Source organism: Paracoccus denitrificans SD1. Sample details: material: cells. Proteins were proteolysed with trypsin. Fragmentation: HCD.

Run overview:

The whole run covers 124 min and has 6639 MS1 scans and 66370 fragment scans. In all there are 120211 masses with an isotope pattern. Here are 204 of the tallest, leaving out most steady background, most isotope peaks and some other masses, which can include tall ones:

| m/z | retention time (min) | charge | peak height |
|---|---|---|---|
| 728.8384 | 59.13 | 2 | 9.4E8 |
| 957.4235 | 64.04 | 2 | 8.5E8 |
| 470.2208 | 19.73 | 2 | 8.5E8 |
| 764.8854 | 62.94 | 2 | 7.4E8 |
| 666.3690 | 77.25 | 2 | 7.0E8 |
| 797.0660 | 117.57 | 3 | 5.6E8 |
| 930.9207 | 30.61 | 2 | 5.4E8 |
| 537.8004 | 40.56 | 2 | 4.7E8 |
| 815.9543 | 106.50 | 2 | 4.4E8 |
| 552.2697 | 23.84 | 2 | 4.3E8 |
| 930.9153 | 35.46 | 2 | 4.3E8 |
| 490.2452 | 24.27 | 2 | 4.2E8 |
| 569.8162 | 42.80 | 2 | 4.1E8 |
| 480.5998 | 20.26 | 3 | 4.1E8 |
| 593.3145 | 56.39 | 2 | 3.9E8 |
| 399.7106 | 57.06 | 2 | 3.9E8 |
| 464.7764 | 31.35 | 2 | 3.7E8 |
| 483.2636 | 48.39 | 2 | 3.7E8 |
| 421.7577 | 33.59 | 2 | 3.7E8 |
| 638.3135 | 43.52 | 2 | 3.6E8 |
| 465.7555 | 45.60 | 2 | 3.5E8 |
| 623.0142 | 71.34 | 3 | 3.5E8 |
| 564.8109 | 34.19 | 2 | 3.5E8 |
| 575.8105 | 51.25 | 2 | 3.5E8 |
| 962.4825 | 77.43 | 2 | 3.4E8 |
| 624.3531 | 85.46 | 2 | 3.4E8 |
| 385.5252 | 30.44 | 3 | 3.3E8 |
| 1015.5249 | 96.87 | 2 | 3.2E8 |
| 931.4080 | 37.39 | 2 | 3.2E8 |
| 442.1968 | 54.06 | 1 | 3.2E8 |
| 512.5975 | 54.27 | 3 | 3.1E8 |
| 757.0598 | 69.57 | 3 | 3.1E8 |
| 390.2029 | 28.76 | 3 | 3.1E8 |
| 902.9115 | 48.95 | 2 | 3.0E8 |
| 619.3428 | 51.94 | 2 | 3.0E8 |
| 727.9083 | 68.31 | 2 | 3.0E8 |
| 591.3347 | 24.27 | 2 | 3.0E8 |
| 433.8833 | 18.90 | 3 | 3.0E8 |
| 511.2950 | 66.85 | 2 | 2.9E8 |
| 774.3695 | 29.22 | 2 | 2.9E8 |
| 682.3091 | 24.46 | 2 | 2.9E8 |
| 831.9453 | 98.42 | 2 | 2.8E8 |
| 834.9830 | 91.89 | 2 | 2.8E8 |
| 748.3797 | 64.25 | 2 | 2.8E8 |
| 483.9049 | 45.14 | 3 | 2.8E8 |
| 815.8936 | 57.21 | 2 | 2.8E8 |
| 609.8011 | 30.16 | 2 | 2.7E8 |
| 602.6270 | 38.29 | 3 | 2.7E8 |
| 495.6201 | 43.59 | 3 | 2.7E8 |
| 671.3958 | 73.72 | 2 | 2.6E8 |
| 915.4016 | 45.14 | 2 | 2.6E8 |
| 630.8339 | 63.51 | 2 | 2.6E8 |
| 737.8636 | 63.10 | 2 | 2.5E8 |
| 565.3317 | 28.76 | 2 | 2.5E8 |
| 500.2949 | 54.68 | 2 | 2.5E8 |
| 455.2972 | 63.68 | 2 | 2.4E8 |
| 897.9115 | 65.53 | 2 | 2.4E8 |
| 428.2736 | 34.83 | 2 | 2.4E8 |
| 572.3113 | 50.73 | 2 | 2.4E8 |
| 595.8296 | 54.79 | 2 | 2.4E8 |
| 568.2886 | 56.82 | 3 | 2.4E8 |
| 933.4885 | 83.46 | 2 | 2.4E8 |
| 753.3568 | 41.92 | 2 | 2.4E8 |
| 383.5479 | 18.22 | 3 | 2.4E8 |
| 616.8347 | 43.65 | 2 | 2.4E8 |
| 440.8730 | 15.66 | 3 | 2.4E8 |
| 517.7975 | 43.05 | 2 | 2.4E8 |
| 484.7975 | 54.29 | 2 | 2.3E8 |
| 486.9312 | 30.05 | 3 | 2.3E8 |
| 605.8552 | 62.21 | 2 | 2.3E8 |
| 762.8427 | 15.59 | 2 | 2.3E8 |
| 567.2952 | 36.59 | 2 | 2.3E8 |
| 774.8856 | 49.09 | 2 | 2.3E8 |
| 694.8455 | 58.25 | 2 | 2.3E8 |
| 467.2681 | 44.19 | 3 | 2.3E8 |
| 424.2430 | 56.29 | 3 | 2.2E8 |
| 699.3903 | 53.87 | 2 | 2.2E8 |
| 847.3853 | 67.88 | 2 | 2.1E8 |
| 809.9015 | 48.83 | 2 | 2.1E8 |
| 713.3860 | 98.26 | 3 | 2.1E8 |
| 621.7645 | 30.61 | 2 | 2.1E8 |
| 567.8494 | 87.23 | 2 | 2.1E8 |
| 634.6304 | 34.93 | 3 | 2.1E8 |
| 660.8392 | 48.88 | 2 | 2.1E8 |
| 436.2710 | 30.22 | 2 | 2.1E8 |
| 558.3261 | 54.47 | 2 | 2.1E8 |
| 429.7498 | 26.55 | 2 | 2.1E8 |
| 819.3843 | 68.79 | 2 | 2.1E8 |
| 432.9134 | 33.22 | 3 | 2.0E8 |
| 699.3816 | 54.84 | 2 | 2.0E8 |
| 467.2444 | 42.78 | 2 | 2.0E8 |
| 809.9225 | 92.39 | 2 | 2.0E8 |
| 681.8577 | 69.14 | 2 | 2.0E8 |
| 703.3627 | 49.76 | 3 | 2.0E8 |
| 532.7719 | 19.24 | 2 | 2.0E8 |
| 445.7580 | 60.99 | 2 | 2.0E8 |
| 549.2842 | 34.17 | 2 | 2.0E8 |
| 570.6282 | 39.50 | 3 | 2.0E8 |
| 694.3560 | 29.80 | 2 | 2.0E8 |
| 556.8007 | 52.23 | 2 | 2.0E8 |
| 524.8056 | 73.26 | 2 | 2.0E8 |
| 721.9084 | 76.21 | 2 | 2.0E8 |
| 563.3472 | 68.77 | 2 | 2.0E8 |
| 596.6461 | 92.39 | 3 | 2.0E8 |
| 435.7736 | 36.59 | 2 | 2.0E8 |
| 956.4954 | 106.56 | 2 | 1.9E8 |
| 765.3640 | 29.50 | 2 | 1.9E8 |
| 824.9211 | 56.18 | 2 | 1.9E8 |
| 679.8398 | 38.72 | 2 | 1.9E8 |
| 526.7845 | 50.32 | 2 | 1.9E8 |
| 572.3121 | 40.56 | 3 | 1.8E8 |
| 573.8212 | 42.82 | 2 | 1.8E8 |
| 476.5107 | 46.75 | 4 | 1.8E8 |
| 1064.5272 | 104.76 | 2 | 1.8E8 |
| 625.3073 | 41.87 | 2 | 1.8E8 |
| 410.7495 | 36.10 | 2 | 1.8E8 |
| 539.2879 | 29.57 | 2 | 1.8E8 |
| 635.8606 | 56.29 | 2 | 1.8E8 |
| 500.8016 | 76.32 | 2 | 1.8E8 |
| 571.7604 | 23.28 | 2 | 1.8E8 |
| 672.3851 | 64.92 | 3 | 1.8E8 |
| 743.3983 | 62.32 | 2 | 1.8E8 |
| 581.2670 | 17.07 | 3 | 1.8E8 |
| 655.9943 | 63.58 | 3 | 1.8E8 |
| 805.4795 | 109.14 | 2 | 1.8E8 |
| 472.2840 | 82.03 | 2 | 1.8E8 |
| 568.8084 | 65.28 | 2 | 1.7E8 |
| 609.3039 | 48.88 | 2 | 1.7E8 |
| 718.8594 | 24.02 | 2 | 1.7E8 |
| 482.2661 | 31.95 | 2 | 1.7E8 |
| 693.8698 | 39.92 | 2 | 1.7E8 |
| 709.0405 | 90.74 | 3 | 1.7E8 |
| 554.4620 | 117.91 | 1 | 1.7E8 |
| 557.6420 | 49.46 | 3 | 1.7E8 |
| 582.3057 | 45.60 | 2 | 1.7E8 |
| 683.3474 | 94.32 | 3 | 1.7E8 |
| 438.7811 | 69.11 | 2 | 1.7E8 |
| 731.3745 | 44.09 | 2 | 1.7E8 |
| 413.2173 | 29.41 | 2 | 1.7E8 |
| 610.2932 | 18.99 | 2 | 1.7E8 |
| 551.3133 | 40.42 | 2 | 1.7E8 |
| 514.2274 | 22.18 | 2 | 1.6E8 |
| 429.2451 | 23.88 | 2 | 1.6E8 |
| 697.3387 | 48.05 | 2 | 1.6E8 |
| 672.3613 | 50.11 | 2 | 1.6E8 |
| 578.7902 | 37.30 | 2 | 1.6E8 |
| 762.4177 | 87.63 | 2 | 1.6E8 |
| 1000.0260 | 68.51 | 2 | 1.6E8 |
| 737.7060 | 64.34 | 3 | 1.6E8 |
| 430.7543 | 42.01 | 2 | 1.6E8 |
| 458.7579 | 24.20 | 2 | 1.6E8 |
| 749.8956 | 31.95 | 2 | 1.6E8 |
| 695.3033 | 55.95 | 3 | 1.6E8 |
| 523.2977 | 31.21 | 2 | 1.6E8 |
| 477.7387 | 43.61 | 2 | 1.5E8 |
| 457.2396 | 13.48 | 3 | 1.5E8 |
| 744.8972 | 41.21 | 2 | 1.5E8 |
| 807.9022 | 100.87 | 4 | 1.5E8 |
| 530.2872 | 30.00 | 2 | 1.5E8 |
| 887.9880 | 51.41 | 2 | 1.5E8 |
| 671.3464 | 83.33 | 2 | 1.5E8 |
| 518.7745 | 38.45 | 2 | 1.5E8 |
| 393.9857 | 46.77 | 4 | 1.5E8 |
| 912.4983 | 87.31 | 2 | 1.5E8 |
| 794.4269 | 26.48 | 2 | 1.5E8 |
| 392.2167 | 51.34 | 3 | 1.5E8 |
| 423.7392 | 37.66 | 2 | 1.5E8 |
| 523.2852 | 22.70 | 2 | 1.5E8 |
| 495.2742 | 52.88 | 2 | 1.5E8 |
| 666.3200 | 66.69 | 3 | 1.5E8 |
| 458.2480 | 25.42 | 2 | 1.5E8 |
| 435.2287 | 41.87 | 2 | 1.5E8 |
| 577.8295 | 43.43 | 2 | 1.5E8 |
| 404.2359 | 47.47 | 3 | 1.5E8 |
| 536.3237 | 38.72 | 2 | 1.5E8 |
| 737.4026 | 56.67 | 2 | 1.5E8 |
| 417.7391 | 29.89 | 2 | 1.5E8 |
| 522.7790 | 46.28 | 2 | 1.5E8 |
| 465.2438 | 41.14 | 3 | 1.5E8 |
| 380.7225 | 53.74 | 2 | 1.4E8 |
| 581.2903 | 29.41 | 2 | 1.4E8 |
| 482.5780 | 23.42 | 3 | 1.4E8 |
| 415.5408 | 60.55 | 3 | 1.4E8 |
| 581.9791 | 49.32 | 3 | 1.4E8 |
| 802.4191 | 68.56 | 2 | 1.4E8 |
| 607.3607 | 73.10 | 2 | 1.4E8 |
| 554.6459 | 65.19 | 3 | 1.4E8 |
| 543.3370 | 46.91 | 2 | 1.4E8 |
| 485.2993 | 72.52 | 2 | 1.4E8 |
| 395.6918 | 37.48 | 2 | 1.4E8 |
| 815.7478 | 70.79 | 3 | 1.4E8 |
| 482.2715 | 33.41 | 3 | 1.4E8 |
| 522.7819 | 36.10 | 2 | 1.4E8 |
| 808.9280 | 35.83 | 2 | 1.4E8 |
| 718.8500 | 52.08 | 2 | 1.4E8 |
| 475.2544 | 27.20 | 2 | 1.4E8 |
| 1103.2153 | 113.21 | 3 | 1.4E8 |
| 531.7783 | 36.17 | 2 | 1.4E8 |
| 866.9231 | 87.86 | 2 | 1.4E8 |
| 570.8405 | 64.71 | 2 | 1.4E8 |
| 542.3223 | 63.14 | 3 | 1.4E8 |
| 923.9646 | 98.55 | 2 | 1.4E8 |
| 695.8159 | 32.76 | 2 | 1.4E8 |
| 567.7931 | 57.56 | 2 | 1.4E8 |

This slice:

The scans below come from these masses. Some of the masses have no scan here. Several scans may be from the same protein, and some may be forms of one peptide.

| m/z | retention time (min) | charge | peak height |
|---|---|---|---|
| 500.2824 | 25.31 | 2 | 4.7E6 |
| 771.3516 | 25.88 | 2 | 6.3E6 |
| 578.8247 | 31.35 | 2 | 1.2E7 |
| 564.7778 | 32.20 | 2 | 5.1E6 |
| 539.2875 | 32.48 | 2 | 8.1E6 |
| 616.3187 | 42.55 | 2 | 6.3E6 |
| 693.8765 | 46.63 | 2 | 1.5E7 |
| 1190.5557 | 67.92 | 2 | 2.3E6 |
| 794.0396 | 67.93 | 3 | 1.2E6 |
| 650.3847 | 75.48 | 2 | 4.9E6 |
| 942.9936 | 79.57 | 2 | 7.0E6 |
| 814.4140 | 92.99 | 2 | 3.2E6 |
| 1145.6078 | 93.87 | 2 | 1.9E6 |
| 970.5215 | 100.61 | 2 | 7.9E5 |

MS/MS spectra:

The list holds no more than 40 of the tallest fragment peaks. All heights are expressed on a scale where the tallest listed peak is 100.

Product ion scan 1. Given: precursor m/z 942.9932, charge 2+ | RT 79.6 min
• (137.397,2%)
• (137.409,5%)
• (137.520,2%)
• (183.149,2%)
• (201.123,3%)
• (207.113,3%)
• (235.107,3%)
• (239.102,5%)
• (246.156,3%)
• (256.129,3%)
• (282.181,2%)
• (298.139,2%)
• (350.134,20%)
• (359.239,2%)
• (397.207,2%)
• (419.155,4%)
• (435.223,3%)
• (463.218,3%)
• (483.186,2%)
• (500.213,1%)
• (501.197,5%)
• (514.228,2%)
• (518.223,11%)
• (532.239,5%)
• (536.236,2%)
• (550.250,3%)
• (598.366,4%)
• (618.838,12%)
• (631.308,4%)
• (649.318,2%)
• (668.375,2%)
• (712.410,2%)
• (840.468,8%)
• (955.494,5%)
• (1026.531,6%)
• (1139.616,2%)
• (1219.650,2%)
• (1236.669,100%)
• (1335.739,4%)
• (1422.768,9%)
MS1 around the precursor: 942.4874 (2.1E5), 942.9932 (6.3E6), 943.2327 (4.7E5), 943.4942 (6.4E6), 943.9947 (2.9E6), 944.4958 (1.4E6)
Putative peptide: SFDISVPLADQNPAAIAR - 99%
Source protein: ABC-type transport auxiliary lipoprotein component domain-containing protein (Pden_2691, A1B5I4)
Explained peaks: 246.156 (y2), 359.239 (y3), 598.366 (y6), 712.410 (y7), 840.468 (y8), 955.494 (y9), 1026.531 (y10), 1139.616 (y11), 1236.669 (y12), 618.838 (y12^2+), 1335.739 (y13), 668.375 (y13^2+), 1422.768 (y14), 235.107 (b2), 350.134 (b3), 463.218 (b4), 550.250 (b5), 649.318 (b6), 1219.650 (y12-NH3), 532.239 (b5-H2O), 631.308 (b6-H2O), 207.113 (a2), 435.223 (a4), 201.123 (internal IS), 282.181 (internal PLA), 397.207 (internal PLAD)

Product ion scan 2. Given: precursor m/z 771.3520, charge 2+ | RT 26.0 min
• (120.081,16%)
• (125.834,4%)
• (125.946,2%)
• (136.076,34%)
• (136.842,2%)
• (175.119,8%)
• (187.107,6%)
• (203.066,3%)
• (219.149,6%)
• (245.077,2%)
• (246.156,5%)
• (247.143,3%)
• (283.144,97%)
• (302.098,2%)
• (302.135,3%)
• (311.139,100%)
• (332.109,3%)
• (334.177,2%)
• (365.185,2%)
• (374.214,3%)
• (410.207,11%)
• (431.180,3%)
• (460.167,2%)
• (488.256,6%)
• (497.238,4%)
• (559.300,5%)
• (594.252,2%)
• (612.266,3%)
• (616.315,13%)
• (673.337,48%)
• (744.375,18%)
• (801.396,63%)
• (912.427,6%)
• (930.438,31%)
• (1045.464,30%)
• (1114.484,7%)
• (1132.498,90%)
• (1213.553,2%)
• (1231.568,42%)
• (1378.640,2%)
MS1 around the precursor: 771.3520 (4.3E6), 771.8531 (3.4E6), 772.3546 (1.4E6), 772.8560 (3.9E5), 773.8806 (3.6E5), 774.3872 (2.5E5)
Putative peptide: YFVSDEGAGGANQAR - 99%
Source protein: ABC-type transport auxiliary lipoprotein component domain-containing protein (Pden_2691, A1B5I4)
Explained peaks: 175.119 (y1), 246.156 (y2), 374.214 (y3), 488.256 (y4), 559.300 (y5), 616.315 (y6), 673.337 (y7), 744.375 (y8), 801.396 (y9), 930.438 (y10), 1045.464 (y11), 1132.498 (y12), 1231.568 (y13), 1378.640 (y14), 311.139 (b2), 410.207 (b3), 497.238 (b4), 612.266 (b5), 912.427 (y10-H2O), 1114.484 (y12-H2O), 1213.553 (y13-H2O), 594.252 (b5-H2O), 283.144 (a2), 187.107 (internal VS), 203.066 (internal SD), 219.149 (internal FV-CO), 245.077 (internal DE), 247.143 (internal FV), 302.098 (internal DEG), 302.135 (internal VSD), 332.109 (internal SDE), 334.177 (internal FVS), 431.180 (internal VSDE), 120.081 (imm(F)), 136.076 (imm(Y))

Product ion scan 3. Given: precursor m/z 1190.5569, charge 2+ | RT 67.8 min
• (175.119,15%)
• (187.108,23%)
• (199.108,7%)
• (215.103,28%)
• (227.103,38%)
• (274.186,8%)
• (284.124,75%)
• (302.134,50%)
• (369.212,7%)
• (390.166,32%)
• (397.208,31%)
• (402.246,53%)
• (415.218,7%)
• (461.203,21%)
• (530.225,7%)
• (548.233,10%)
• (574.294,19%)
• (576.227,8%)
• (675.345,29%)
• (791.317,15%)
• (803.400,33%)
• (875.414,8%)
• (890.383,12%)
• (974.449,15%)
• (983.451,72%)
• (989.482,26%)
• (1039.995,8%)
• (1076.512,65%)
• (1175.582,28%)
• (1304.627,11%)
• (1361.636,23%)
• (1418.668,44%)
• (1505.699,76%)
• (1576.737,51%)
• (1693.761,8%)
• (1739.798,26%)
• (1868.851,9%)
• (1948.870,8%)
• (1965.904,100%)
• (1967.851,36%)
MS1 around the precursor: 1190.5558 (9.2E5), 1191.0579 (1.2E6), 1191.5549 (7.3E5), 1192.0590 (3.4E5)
Putative peptide: DVSLPEYASGGEVSWQTGDGAVR - 99%
Source protein: ABC-type transport auxiliary lipoprotein component domain-containing protein (Pden_2691, A1B5I4)
Explained peaks: 175.119 (y1), 274.186 (y2), 402.246 (y4), 574.294 (y6), 675.345 (y7), 803.400 (y8), 989.482 (y9), 1076.512 (y10), 1175.582 (y11), 1304.627 (y12), 1361.636 (y13), 1418.668 (y14), 1505.699 (y15), 1576.737 (y16), 1739.798 (y17), 1868.851 (y18), 1965.904 (y19), 983.451 (y19^2+), 1039.995 (y20^2+), 215.103 (b2), 302.134 (b3), 415.218 (b4), 875.414 (b8), 1948.870 (y19-NH3), 974.449 (y19-H2O^2+), 284.124 (b3-H2O), 397.208 (b4-H2O), 187.108 (a2), 199.108 (internal PE-CO), 227.103 (internal PE), 390.166 (internal PEY), 461.203 (internal PEYA), 548.233 (internal PEYAS)

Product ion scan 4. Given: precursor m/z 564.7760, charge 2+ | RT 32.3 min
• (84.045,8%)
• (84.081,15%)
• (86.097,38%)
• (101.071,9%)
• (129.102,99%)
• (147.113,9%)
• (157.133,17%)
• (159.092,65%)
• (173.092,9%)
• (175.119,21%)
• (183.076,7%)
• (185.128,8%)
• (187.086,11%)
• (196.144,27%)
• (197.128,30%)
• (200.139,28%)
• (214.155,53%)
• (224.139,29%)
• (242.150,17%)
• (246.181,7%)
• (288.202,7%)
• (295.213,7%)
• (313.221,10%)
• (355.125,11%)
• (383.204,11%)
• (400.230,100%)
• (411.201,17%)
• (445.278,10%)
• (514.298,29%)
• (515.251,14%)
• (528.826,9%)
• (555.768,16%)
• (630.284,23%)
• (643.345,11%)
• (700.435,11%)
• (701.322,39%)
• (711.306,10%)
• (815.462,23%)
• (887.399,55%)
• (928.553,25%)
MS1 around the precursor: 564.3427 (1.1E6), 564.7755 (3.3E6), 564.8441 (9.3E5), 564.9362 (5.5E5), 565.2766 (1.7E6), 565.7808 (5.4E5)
Putative peptide: QLWADDPQR - 99%
Source protein: ABC-type transport auxiliary lipoprotein component domain-containing protein (Pden_2691, A1B5I4)
Explained peaks: 175.119 (y1), 400.230 (y3), 630.284 (y5), 701.322 (y6), 887.399 (y7), 242.150 (b2), 383.204 (y3-NH3), 224.139 (b2-H2O), 411.201 (b3-NH3), 711.306 (b6-H2O), 101.071 (a1), 214.155 (a2), 555.768 (parent-H2O^2+), 84.045 (imm(Q-NH3)), 86.097 (imm(L/I)), 159.092 (imm(W))
Likely also present: AKLDAAIAQVK [z=2] - 147.113 (y1), 200.139 (b2), 246.181 (y2), 313.221 (b3), 445.278 (y4), 700.435 (y7), 815.462 (y8)

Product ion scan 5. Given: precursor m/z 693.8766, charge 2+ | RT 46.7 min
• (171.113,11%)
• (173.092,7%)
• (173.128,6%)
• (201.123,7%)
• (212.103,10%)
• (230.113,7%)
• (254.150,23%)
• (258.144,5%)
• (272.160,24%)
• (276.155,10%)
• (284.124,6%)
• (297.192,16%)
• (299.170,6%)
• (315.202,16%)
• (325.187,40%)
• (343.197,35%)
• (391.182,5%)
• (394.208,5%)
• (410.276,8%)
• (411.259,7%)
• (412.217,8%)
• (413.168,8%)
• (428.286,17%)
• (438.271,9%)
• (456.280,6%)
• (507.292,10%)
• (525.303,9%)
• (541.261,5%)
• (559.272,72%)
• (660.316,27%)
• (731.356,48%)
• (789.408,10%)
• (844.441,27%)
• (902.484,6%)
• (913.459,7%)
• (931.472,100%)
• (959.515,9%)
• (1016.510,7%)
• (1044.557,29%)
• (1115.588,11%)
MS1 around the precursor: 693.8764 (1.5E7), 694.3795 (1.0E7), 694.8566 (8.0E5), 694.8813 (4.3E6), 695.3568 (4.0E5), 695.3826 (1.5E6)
Putative peptide: VTAALRDGELWR - 90%
Source protein: Glycerol-3-phosphate dehydrogenase (DI616_07525, A0A533I858)
Explained peaks: 931.472 (y7), 1044.557 (y8), 1115.588 (y9), 201.123 (b2), 272.160 (b3), 343.197 (b4), 456.280 (b5), 254.150 (b3-H2O), 325.187 (b4-H2O), 438.271 (b5-H2O), 173.128 (a2), 315.202 (a4), 428.286 (a5), 173.092 (internal TA)

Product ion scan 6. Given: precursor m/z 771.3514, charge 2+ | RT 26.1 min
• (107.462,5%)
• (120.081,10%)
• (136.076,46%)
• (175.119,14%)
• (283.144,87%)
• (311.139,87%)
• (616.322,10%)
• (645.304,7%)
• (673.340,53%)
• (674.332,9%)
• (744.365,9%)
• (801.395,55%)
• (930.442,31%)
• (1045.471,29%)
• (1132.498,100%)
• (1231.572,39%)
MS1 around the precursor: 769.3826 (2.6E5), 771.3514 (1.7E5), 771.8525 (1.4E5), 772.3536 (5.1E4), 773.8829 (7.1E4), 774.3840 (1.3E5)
The same precursor as scan 2 and at about the same time. Shared peaks include scan 2's y6, y7, y8, y9, y10, y11, y12 and y13.
Putative peptide: YFVSDEGAGGANQAR - 99%
Source protein: ABC-type transport auxiliary lipoprotein component domain-containing protein (Pden_2691, A1B5I4)
Explained peaks: 175.119 (y1), 616.322 (y6), 673.340 (y7), 744.365 (y8), 801.395 (y9), 930.442 (y10), 1045.471 (y11), 1132.498 (y12), 1231.572 (y13), 311.139 (b2), 283.144 (a2), 120.081 (imm(F)), 136.076 (imm(Y))

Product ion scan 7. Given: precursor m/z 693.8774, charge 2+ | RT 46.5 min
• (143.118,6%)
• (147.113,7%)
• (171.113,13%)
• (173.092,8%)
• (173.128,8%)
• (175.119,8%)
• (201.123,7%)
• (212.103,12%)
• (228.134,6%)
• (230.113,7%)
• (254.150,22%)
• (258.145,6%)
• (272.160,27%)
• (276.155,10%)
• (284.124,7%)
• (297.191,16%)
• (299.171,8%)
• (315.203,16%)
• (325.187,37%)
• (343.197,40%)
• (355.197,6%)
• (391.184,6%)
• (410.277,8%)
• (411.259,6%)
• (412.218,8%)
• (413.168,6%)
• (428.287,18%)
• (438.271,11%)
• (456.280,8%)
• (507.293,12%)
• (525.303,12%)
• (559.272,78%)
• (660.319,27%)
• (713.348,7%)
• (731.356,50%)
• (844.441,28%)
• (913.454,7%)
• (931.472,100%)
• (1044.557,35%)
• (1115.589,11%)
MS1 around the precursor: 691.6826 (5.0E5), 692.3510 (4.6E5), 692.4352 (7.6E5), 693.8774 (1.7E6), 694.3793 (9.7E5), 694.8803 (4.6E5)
The same precursor as scan 5 and at about the same time. Shared peaks include that scan's b2, b3, b4, b5, y7, y8 and y9.
Putative peptide: VTAALRDGELWR - 90%
Source protein: Glycerol-3-phosphate dehydrogenase (DI616_07525, A0A533I858)
Explained peaks: 175.119 (y1), 931.472 (y7), 1044.557 (y8), 1115.589 (y9), 201.123 (b2), 272.160 (b3), 343.197 (b4), 456.280 (b5), 913.454 (y7-H2O), 254.150 (b3-H2O), 325.187 (b4-H2O), 438.271 (b5-H2O), 173.128 (a2), 315.203 (a4), 428.287 (a5), 173.092 (internal TA)

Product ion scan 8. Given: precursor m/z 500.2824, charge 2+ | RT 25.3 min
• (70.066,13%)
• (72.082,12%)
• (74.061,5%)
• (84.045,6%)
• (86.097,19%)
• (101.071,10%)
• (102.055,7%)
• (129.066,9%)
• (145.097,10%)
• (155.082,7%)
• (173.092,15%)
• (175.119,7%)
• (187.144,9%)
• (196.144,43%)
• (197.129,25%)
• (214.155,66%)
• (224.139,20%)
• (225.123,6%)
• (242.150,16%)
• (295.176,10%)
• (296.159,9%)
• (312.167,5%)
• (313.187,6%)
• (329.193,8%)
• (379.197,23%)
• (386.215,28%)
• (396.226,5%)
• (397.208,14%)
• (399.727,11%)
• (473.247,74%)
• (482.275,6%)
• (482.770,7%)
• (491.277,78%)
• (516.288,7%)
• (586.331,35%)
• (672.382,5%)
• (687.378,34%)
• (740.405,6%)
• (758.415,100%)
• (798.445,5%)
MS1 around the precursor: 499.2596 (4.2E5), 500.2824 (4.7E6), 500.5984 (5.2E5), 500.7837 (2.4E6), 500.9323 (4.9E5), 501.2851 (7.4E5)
Putative peptide: QIATLSGPGR - 99%
Source protein: ABC-type transport auxiliary lipoprotein component domain-containing protein (Pden_2691, A1B5I4)
Explained peaks: 175.119 (y1), 329.193 (y3), 386.215 (y4), 473.247 (y5), 586.331 (y6), 687.378 (y7), 758.415 (y8), 242.150 (b2), 313.187 (b3), 312.167 (y3-NH3), 740.405 (y8-H2O), 224.139 (b2-H2O), 225.123 (b2-NH3), 295.176 (b3-H2O), 296.159 (b3-NH3), 396.226 (b4-H2O), 397.208 (b4-NH3), 101.071 (a1), 214.155 (a2), 491.277 (parent-H2O^2+), 145.097 (internal AT-CO), 155.082 (internal GP), 173.092 (internal AT), 70.066 (imm(P)), 74.061 (imm(T)), 84.045 (imm(Q-NH3)), 86.097 (imm(L/I))

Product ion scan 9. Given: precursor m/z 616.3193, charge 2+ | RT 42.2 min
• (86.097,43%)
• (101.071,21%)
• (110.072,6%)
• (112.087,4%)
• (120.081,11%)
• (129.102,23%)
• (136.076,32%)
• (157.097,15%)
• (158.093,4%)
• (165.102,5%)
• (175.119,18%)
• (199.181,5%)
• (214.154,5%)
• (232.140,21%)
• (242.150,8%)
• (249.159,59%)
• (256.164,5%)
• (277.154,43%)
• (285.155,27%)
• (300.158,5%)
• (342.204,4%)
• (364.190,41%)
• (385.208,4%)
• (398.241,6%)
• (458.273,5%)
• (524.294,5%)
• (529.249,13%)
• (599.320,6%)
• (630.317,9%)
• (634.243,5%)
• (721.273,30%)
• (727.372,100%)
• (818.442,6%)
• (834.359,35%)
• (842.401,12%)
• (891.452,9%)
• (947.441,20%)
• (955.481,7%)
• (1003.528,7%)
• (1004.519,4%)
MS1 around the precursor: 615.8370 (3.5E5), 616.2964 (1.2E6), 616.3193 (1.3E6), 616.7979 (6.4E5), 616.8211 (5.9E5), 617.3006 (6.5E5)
Putative peptide: YLIDPPATGER - 99%
Source protein: ABC-type transport auxiliary lipoprotein component domain-containing protein (Pden_2691, A1B5I4)
Explained peaks: 175.119 (y1), 630.317 (y6), 727.372 (y7), 364.190 (y7^2+), 842.401 (y8), 955.481 (y9), 277.154 (b2), 158.093 (y1-NH3), 249.159 (a2), 342.204 (internal LID), 86.097 (imm(L/I)), 112.087 (imm(R-NH3)), 136.076 (imm(Y))

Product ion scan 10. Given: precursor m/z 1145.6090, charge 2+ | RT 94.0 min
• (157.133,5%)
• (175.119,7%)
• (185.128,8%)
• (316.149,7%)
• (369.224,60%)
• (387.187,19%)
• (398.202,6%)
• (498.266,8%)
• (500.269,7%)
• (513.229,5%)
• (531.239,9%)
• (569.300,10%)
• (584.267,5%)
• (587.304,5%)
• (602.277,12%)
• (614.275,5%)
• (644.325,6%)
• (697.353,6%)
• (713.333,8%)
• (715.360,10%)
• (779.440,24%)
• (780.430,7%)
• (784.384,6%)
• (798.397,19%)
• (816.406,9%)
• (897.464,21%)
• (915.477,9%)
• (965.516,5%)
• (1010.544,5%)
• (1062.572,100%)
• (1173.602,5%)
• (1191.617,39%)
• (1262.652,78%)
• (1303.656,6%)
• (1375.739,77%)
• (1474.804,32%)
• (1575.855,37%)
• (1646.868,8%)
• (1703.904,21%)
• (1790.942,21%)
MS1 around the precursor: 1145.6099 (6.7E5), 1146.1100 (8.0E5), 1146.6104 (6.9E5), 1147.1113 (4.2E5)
Putative peptide: AISDLSGATVIAEPWPLAEPPR - 99%
Source protein: ABC-type transport auxiliary lipoprotein component domain-containing protein (Pden_2691, A1B5I4)
Explained peaks: 175.119 (y1), 369.224 (y3), 498.266 (y4), 569.300 (y5), 779.440 (y7), 965.516 (y8), 1062.572 (y9), 1191.617 (y10), 1262.652 (y11), 1375.739 (y12), 1474.804 (y13), 1575.855 (y14), 1703.904 (y16), 1790.942 (y17), 185.128 (b2), 387.187 (b4), 500.269 (b5), 587.304 (b6), 644.325 (b7), 715.360 (b8), 816.406 (b9), 915.477 (b10), 1173.602 (y10-H2O), 697.353 (b8-H2O), 798.397 (b9-H2O), 897.464 (b10-H2O), 1010.544 (b11-H2O), 157.133 (a2), 316.149 (internal ISD)

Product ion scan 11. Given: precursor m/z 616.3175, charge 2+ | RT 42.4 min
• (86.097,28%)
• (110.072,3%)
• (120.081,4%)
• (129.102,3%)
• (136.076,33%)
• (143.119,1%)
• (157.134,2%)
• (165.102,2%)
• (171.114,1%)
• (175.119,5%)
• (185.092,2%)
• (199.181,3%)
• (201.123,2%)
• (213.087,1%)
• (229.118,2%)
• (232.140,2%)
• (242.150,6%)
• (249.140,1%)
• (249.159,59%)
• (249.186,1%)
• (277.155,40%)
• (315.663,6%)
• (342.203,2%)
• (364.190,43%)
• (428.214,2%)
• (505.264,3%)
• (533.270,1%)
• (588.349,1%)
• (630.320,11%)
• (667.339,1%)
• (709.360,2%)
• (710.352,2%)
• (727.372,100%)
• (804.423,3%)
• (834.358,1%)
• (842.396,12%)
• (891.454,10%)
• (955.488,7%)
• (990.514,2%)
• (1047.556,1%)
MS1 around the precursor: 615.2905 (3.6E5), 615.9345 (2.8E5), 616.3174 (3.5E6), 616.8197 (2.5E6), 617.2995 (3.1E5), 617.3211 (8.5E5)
The same precursor as scan 9 and at about the same time. Recurring here: scan 9's b2, y1, y6, y7, y7^2+, y8 and y9.
Putative peptide: YLIDPPATGER - 99%
Source protein: ABC-type transport auxiliary lipoprotein component domain-containing protein (Pden_2691, A1B5I4)
Explained peaks: 175.119 (y1), 533.270 (y5), 630.320 (y6), 315.663 (y6^2+), 727.372 (y7), 364.190 (y7^2+), 842.396 (y8), 955.488 (y9), 277.155 (b2), 505.264 (b4), 709.360 (y7-H2O), 710.352 (y7-NH3), 249.159 (a2), 185.092 (internal DP-CO), 201.123 (internal ID-CO), 213.087 (internal DP), 229.118 (internal ID), 342.203 (internal LID), 86.097 (imm(L/I)), 136.076 (imm(Y))

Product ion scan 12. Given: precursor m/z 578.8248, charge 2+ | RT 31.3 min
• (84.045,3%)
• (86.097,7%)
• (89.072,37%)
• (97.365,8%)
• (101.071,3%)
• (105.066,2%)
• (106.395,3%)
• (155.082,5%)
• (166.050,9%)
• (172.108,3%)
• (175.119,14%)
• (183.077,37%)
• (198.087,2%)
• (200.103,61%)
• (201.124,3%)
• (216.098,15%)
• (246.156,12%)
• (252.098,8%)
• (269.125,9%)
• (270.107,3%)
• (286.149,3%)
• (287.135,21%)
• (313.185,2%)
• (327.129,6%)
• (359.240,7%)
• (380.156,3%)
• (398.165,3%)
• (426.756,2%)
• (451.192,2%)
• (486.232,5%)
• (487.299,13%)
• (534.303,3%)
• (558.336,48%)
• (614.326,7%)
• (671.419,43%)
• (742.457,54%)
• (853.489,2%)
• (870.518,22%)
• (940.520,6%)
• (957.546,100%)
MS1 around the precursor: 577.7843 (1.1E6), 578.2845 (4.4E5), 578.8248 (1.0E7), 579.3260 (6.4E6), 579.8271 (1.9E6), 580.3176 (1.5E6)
Putative peptide: AQSQAIAQLAR - 99%
Source protein: ABC-type transport auxiliary lipoprotein component domain-containing protein (Pden_2691, A1B5I4)
Explained peaks: 175.119 (y1), 246.156 (y2), 359.240 (y3), 487.299 (y4), 558.336 (y5), 671.419 (y6), 742.457 (y7), 870.518 (y8), 957.546 (y9), 200.103 (b2), 287.135 (b3), 486.232 (b5), 853.489 (y8-NH3), 940.520 (y9-NH3), 534.303 (y10-H2O^2+), 183.077 (b2-NH3), 269.125 (b3-H2O), 270.107 (b3-NH3), 398.165 (b4-NH3), 172.108 (a2), 198.087 (internal QS-H2O), 216.098 (internal QS), 313.185 (internal QAI), 84.045 (imm(Q-NH3)), 86.097 (imm(L/I)), 101.071 (imm(Q))

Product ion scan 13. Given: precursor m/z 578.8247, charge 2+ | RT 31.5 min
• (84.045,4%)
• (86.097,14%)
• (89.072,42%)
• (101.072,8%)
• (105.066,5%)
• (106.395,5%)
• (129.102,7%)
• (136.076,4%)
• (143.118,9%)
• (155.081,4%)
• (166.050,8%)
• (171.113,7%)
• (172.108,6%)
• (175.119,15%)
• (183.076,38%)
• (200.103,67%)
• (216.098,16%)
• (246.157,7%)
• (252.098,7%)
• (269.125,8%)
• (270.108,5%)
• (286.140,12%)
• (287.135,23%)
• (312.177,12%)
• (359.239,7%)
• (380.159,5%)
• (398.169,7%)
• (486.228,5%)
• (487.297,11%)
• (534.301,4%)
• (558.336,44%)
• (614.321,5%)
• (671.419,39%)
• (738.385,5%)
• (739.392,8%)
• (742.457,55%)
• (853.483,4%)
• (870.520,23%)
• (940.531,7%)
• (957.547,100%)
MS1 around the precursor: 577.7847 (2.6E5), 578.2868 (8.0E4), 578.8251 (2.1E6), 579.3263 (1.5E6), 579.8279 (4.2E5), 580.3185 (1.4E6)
The same precursor as scan 12 and at about the same time. The peaks in common include scan 12's y2, y3, y4, y5, y6, y7, y8 and y9.
Putative peptide: AQSQAIAQLAR - 99%
Source protein: ABC-type transport auxiliary lipoprotein component domain-containing protein (Pden_2691, A1B5I4)
Explained peaks: 175.119 (y1), 246.157 (y2), 359.239 (y3), 487.297 (y4), 558.336 (y5), 671.419 (y6), 742.457 (y7), 870.520 (y8), 957.547 (y9), 200.103 (b2), 287.135 (b3), 486.228 (b5), 853.483 (y8-NH3), 534.301 (y10-H2O^2+), 183.076 (b2-NH3), 269.125 (b3-H2O), 270.108 (b3-NH3), 398.169 (b4-NH3), 172.108 (a2), 216.098 (internal QS), 84.045 (imm(Q-NH3)), 86.097 (imm(L/I)), 101.072 (imm(Q))

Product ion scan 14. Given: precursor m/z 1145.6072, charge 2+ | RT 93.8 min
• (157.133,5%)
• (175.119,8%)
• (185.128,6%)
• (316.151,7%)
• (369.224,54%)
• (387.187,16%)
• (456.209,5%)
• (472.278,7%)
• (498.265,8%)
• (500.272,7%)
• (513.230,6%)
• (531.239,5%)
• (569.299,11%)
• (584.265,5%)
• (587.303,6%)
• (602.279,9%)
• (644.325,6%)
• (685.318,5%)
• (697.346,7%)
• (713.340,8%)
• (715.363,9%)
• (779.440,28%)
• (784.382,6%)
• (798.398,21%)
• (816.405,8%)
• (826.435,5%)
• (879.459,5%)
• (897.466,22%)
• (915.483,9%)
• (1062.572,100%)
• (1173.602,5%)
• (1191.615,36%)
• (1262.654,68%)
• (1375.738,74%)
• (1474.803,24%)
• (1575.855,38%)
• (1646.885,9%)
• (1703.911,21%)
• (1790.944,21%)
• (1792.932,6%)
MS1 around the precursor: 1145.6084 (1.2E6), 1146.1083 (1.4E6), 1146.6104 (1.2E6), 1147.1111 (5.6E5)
The same precursor as scan 10 and at about the same time. The peaks in common include that scan's y9, y10, y11, y12, y13, y14, y16 and y17.
Putative peptide: AISDLSGATVIAEPWPLAEPPR - 99%
Source protein: ABC-type transport auxiliary lipoprotein component domain-containing protein (Pden_2691, A1B5I4)
Explained peaks: 175.119 (y1), 369.224 (y3), 498.265 (y4), 569.299 (y5), 779.440 (y7), 1062.572 (y9), 1191.615 (y10), 1262.654 (y11), 1375.738 (y12), 1474.803 (y13), 1575.855 (y14), 1646.885 (y15), 1703.911 (y16), 1790.944 (y17), 185.128 (b2), 387.187 (b4), 500.272 (b5), 587.303 (b6), 644.325 (b7), 715.363 (b8), 816.405 (b9), 915.483 (b10), 1792.932 (b18), 1173.602 (y10-H2O), 697.346 (b8-H2O), 798.398 (b9-H2O), 897.466 (b10-H2O), 157.133 (a2), 472.278 (a5), 316.151 (internal ISD)

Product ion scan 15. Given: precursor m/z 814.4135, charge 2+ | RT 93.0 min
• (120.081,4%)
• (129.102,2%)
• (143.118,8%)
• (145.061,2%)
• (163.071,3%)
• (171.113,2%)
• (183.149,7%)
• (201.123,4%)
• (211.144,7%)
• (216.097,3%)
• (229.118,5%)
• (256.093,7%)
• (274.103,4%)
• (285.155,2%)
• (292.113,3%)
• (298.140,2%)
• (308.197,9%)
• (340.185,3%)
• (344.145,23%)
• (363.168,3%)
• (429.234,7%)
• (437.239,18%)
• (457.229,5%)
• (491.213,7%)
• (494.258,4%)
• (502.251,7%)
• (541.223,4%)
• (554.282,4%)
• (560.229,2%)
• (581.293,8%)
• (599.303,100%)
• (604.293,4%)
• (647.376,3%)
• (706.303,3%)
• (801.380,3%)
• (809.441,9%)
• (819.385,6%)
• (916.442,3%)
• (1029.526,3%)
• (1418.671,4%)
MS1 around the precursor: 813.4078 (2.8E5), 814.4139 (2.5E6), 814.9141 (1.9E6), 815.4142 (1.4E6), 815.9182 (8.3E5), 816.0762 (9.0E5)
Putative peptide: IDDIFSQPLPPLEGS - 99%
Source protein: ABC-type transport auxiliary lipoprotein component domain-containing protein (Pden_2691, A1B5I4)
Explained peaks: 163.071 (y2), 292.113 (y3), 502.251 (y5), 599.303 (y6), 809.441 (y8), 229.118 (b2), 344.145 (b3), 457.229 (b4), 604.293 (b5), 819.385 (b7), 916.442 (b8), 1029.526 (b9), 145.061 (y2-H2O), 274.103 (y3-H2O), 581.293 (y6-H2O), 801.380 (b7-H2O), 201.123 (a2), 429.234 (a4), 183.149 (internal PL-CO), 211.144 (internal PL), 216.097 (internal SQ), 308.197 (internal PLP), 340.185 (internal PLE), 363.168 (internal FSQ), 437.239 (internal PPLE), 491.213 (internal DDIF), 494.258 (internal PPLEG), 647.376 (internal PLPPLE), 120.081 (imm(F))

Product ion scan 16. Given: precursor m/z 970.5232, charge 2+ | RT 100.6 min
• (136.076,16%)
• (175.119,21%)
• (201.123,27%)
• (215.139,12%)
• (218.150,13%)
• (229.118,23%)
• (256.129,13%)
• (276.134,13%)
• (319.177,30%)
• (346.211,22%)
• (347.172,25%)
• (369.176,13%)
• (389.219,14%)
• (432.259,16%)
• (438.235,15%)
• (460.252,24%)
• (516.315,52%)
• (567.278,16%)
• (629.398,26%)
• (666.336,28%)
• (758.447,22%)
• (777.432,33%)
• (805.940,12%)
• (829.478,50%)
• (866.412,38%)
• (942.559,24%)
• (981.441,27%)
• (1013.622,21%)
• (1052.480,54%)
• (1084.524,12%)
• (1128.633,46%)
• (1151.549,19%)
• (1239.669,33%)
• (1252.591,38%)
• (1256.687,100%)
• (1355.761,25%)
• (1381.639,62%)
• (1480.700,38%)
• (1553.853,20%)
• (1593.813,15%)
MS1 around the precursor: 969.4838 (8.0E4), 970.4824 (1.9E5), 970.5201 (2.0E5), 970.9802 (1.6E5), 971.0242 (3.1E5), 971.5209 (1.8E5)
Putative peptide: DLTGPTVQDALAEIGLGAAK - 99%
Source protein: Thiamine biosynthesis protein ThiS (Pden_0040, A1AY13)
Explained peaks: 218.150 (y2), 346.211 (y4), 516.315 (y6), 629.398 (y7), 758.447 (y8), 829.478 (y9), 942.559 (y10), 1128.633 (y12), 1256.687 (y13), 1355.761 (y14), 1553.853 (y16), 777.432 (y16^2+), 805.940 (y17^2+), 229.118 (b2), 1239.669 (y13-NH3), 369.176 (b4-H2O), 567.278 (b6-H2O), 981.441 (b10-NH3), 201.123 (a2), 215.139 (internal LT), 256.129 (internal TGP)

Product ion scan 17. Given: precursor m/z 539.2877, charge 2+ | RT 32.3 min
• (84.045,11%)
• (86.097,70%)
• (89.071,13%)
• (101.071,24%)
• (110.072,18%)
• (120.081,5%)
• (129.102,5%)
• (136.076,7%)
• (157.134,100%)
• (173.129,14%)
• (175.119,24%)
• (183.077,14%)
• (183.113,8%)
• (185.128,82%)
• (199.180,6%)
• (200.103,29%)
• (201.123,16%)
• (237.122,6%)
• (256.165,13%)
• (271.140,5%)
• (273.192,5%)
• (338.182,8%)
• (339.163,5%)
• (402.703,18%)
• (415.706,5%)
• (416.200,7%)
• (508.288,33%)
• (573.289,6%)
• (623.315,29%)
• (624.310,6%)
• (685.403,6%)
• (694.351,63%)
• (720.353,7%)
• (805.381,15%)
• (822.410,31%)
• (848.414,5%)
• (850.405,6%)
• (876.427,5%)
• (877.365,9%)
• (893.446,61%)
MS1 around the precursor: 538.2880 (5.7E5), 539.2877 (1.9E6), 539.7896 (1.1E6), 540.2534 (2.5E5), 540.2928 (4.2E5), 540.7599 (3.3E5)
Putative peptide: ALAQADGLYR - 99%
Source protein: ABC-type transport auxiliary lipoprotein component domain-containing protein (Pden_2691, A1B5I4)
Explained peaks: 175.119 (y1), 338.182 (y2), 508.288 (y4), 623.315 (y5), 694.351 (y6), 822.410 (y7), 893.446 (y8), 185.128 (b2), 256.165 (b3), 339.163 (y6-NH3^2+), 805.381 (y7-NH3), 402.703 (y7-H2O^2+), 876.427 (y8-NH3), 157.134 (a2), 200.103 (internal AQ), 271.140 (internal AQA), 84.045 (imm(Q-NH3)), 86.097 (imm(L/I)), 101.071 (imm(Q)), 136.076 (imm(Y))

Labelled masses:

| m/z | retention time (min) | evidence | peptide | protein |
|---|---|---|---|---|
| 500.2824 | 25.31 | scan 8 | QIATLSGPGR | ABC-type transport auxiliary lipoprotein component domain-containing protein (A1B5I4) |
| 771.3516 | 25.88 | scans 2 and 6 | YFVSDEGAGGANQAR | ABC-type transport auxiliary lipoprotein component domain-containing protein (A1B5I4) |
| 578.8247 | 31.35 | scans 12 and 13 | AQSQAIAQLAR | ABC-type transport auxiliary lipoprotein component domain-containing protein (A1B5I4) |
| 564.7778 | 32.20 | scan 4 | QLWADDPQR | ABC-type transport auxiliary lipoprotein component domain-containing protein (A1B5I4) |
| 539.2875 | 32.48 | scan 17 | ALAQADGLYR | ABC-type transport auxiliary lipoprotein component domain-containing protein (A1B5I4) |
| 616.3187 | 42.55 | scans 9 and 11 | YLIDPPATGER | ABC-type transport auxiliary lipoprotein component domain-containing protein (A1B5I4) |
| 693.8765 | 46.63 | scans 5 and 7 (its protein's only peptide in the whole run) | VTAALRDGELWR | Glycerol-3-phosphate dehydrogenase (A0A533I858) (rests on one peptide) |
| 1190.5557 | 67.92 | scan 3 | DVSLPEYASGGEVSWQTGDGAVR | ABC-type transport auxiliary lipoprotein component domain-containing protein (A1B5I4) |
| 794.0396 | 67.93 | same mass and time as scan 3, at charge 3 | DVSLPEYASGGEVSWQTGDGAVR | ABC-type transport auxiliary lipoprotein component domain-containing protein (A1B5I4) |
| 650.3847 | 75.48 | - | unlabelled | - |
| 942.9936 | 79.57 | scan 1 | SFDISVPLADQNPAAIAR | ABC-type transport auxiliary lipoprotein component domain-containing protein (A1B5I4) |
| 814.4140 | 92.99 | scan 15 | IDDIFSQPLPPLEGS | ABC-type transport auxiliary lipoprotein component domain-containing protein (A1B5I4) |
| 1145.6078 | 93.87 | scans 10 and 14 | AISDLSGATVIAEPWPLAEPPR | ABC-type transport auxiliary lipoprotein component domain-containing protein (A1B5I4) |
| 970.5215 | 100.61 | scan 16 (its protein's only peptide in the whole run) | DLTGPTVQDALAEIGLGAAK | Thiamine biosynthesis protein ThiS (A1AY13) (rests on one peptide) |

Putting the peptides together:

- Scans 1, 2, 3, 4, 6, 8, 9, 10, 11, 12, 13, 14, 15 and 17: 10 peptides of ABC-type transport auxiliary lipoprotein component domain-containing protein (Pden_2691, A1B5I4). These scans cover residues 26-36, 48-70, 75-83, 92-113, 123-132, 137-190 and 202-216 of its 216 residues.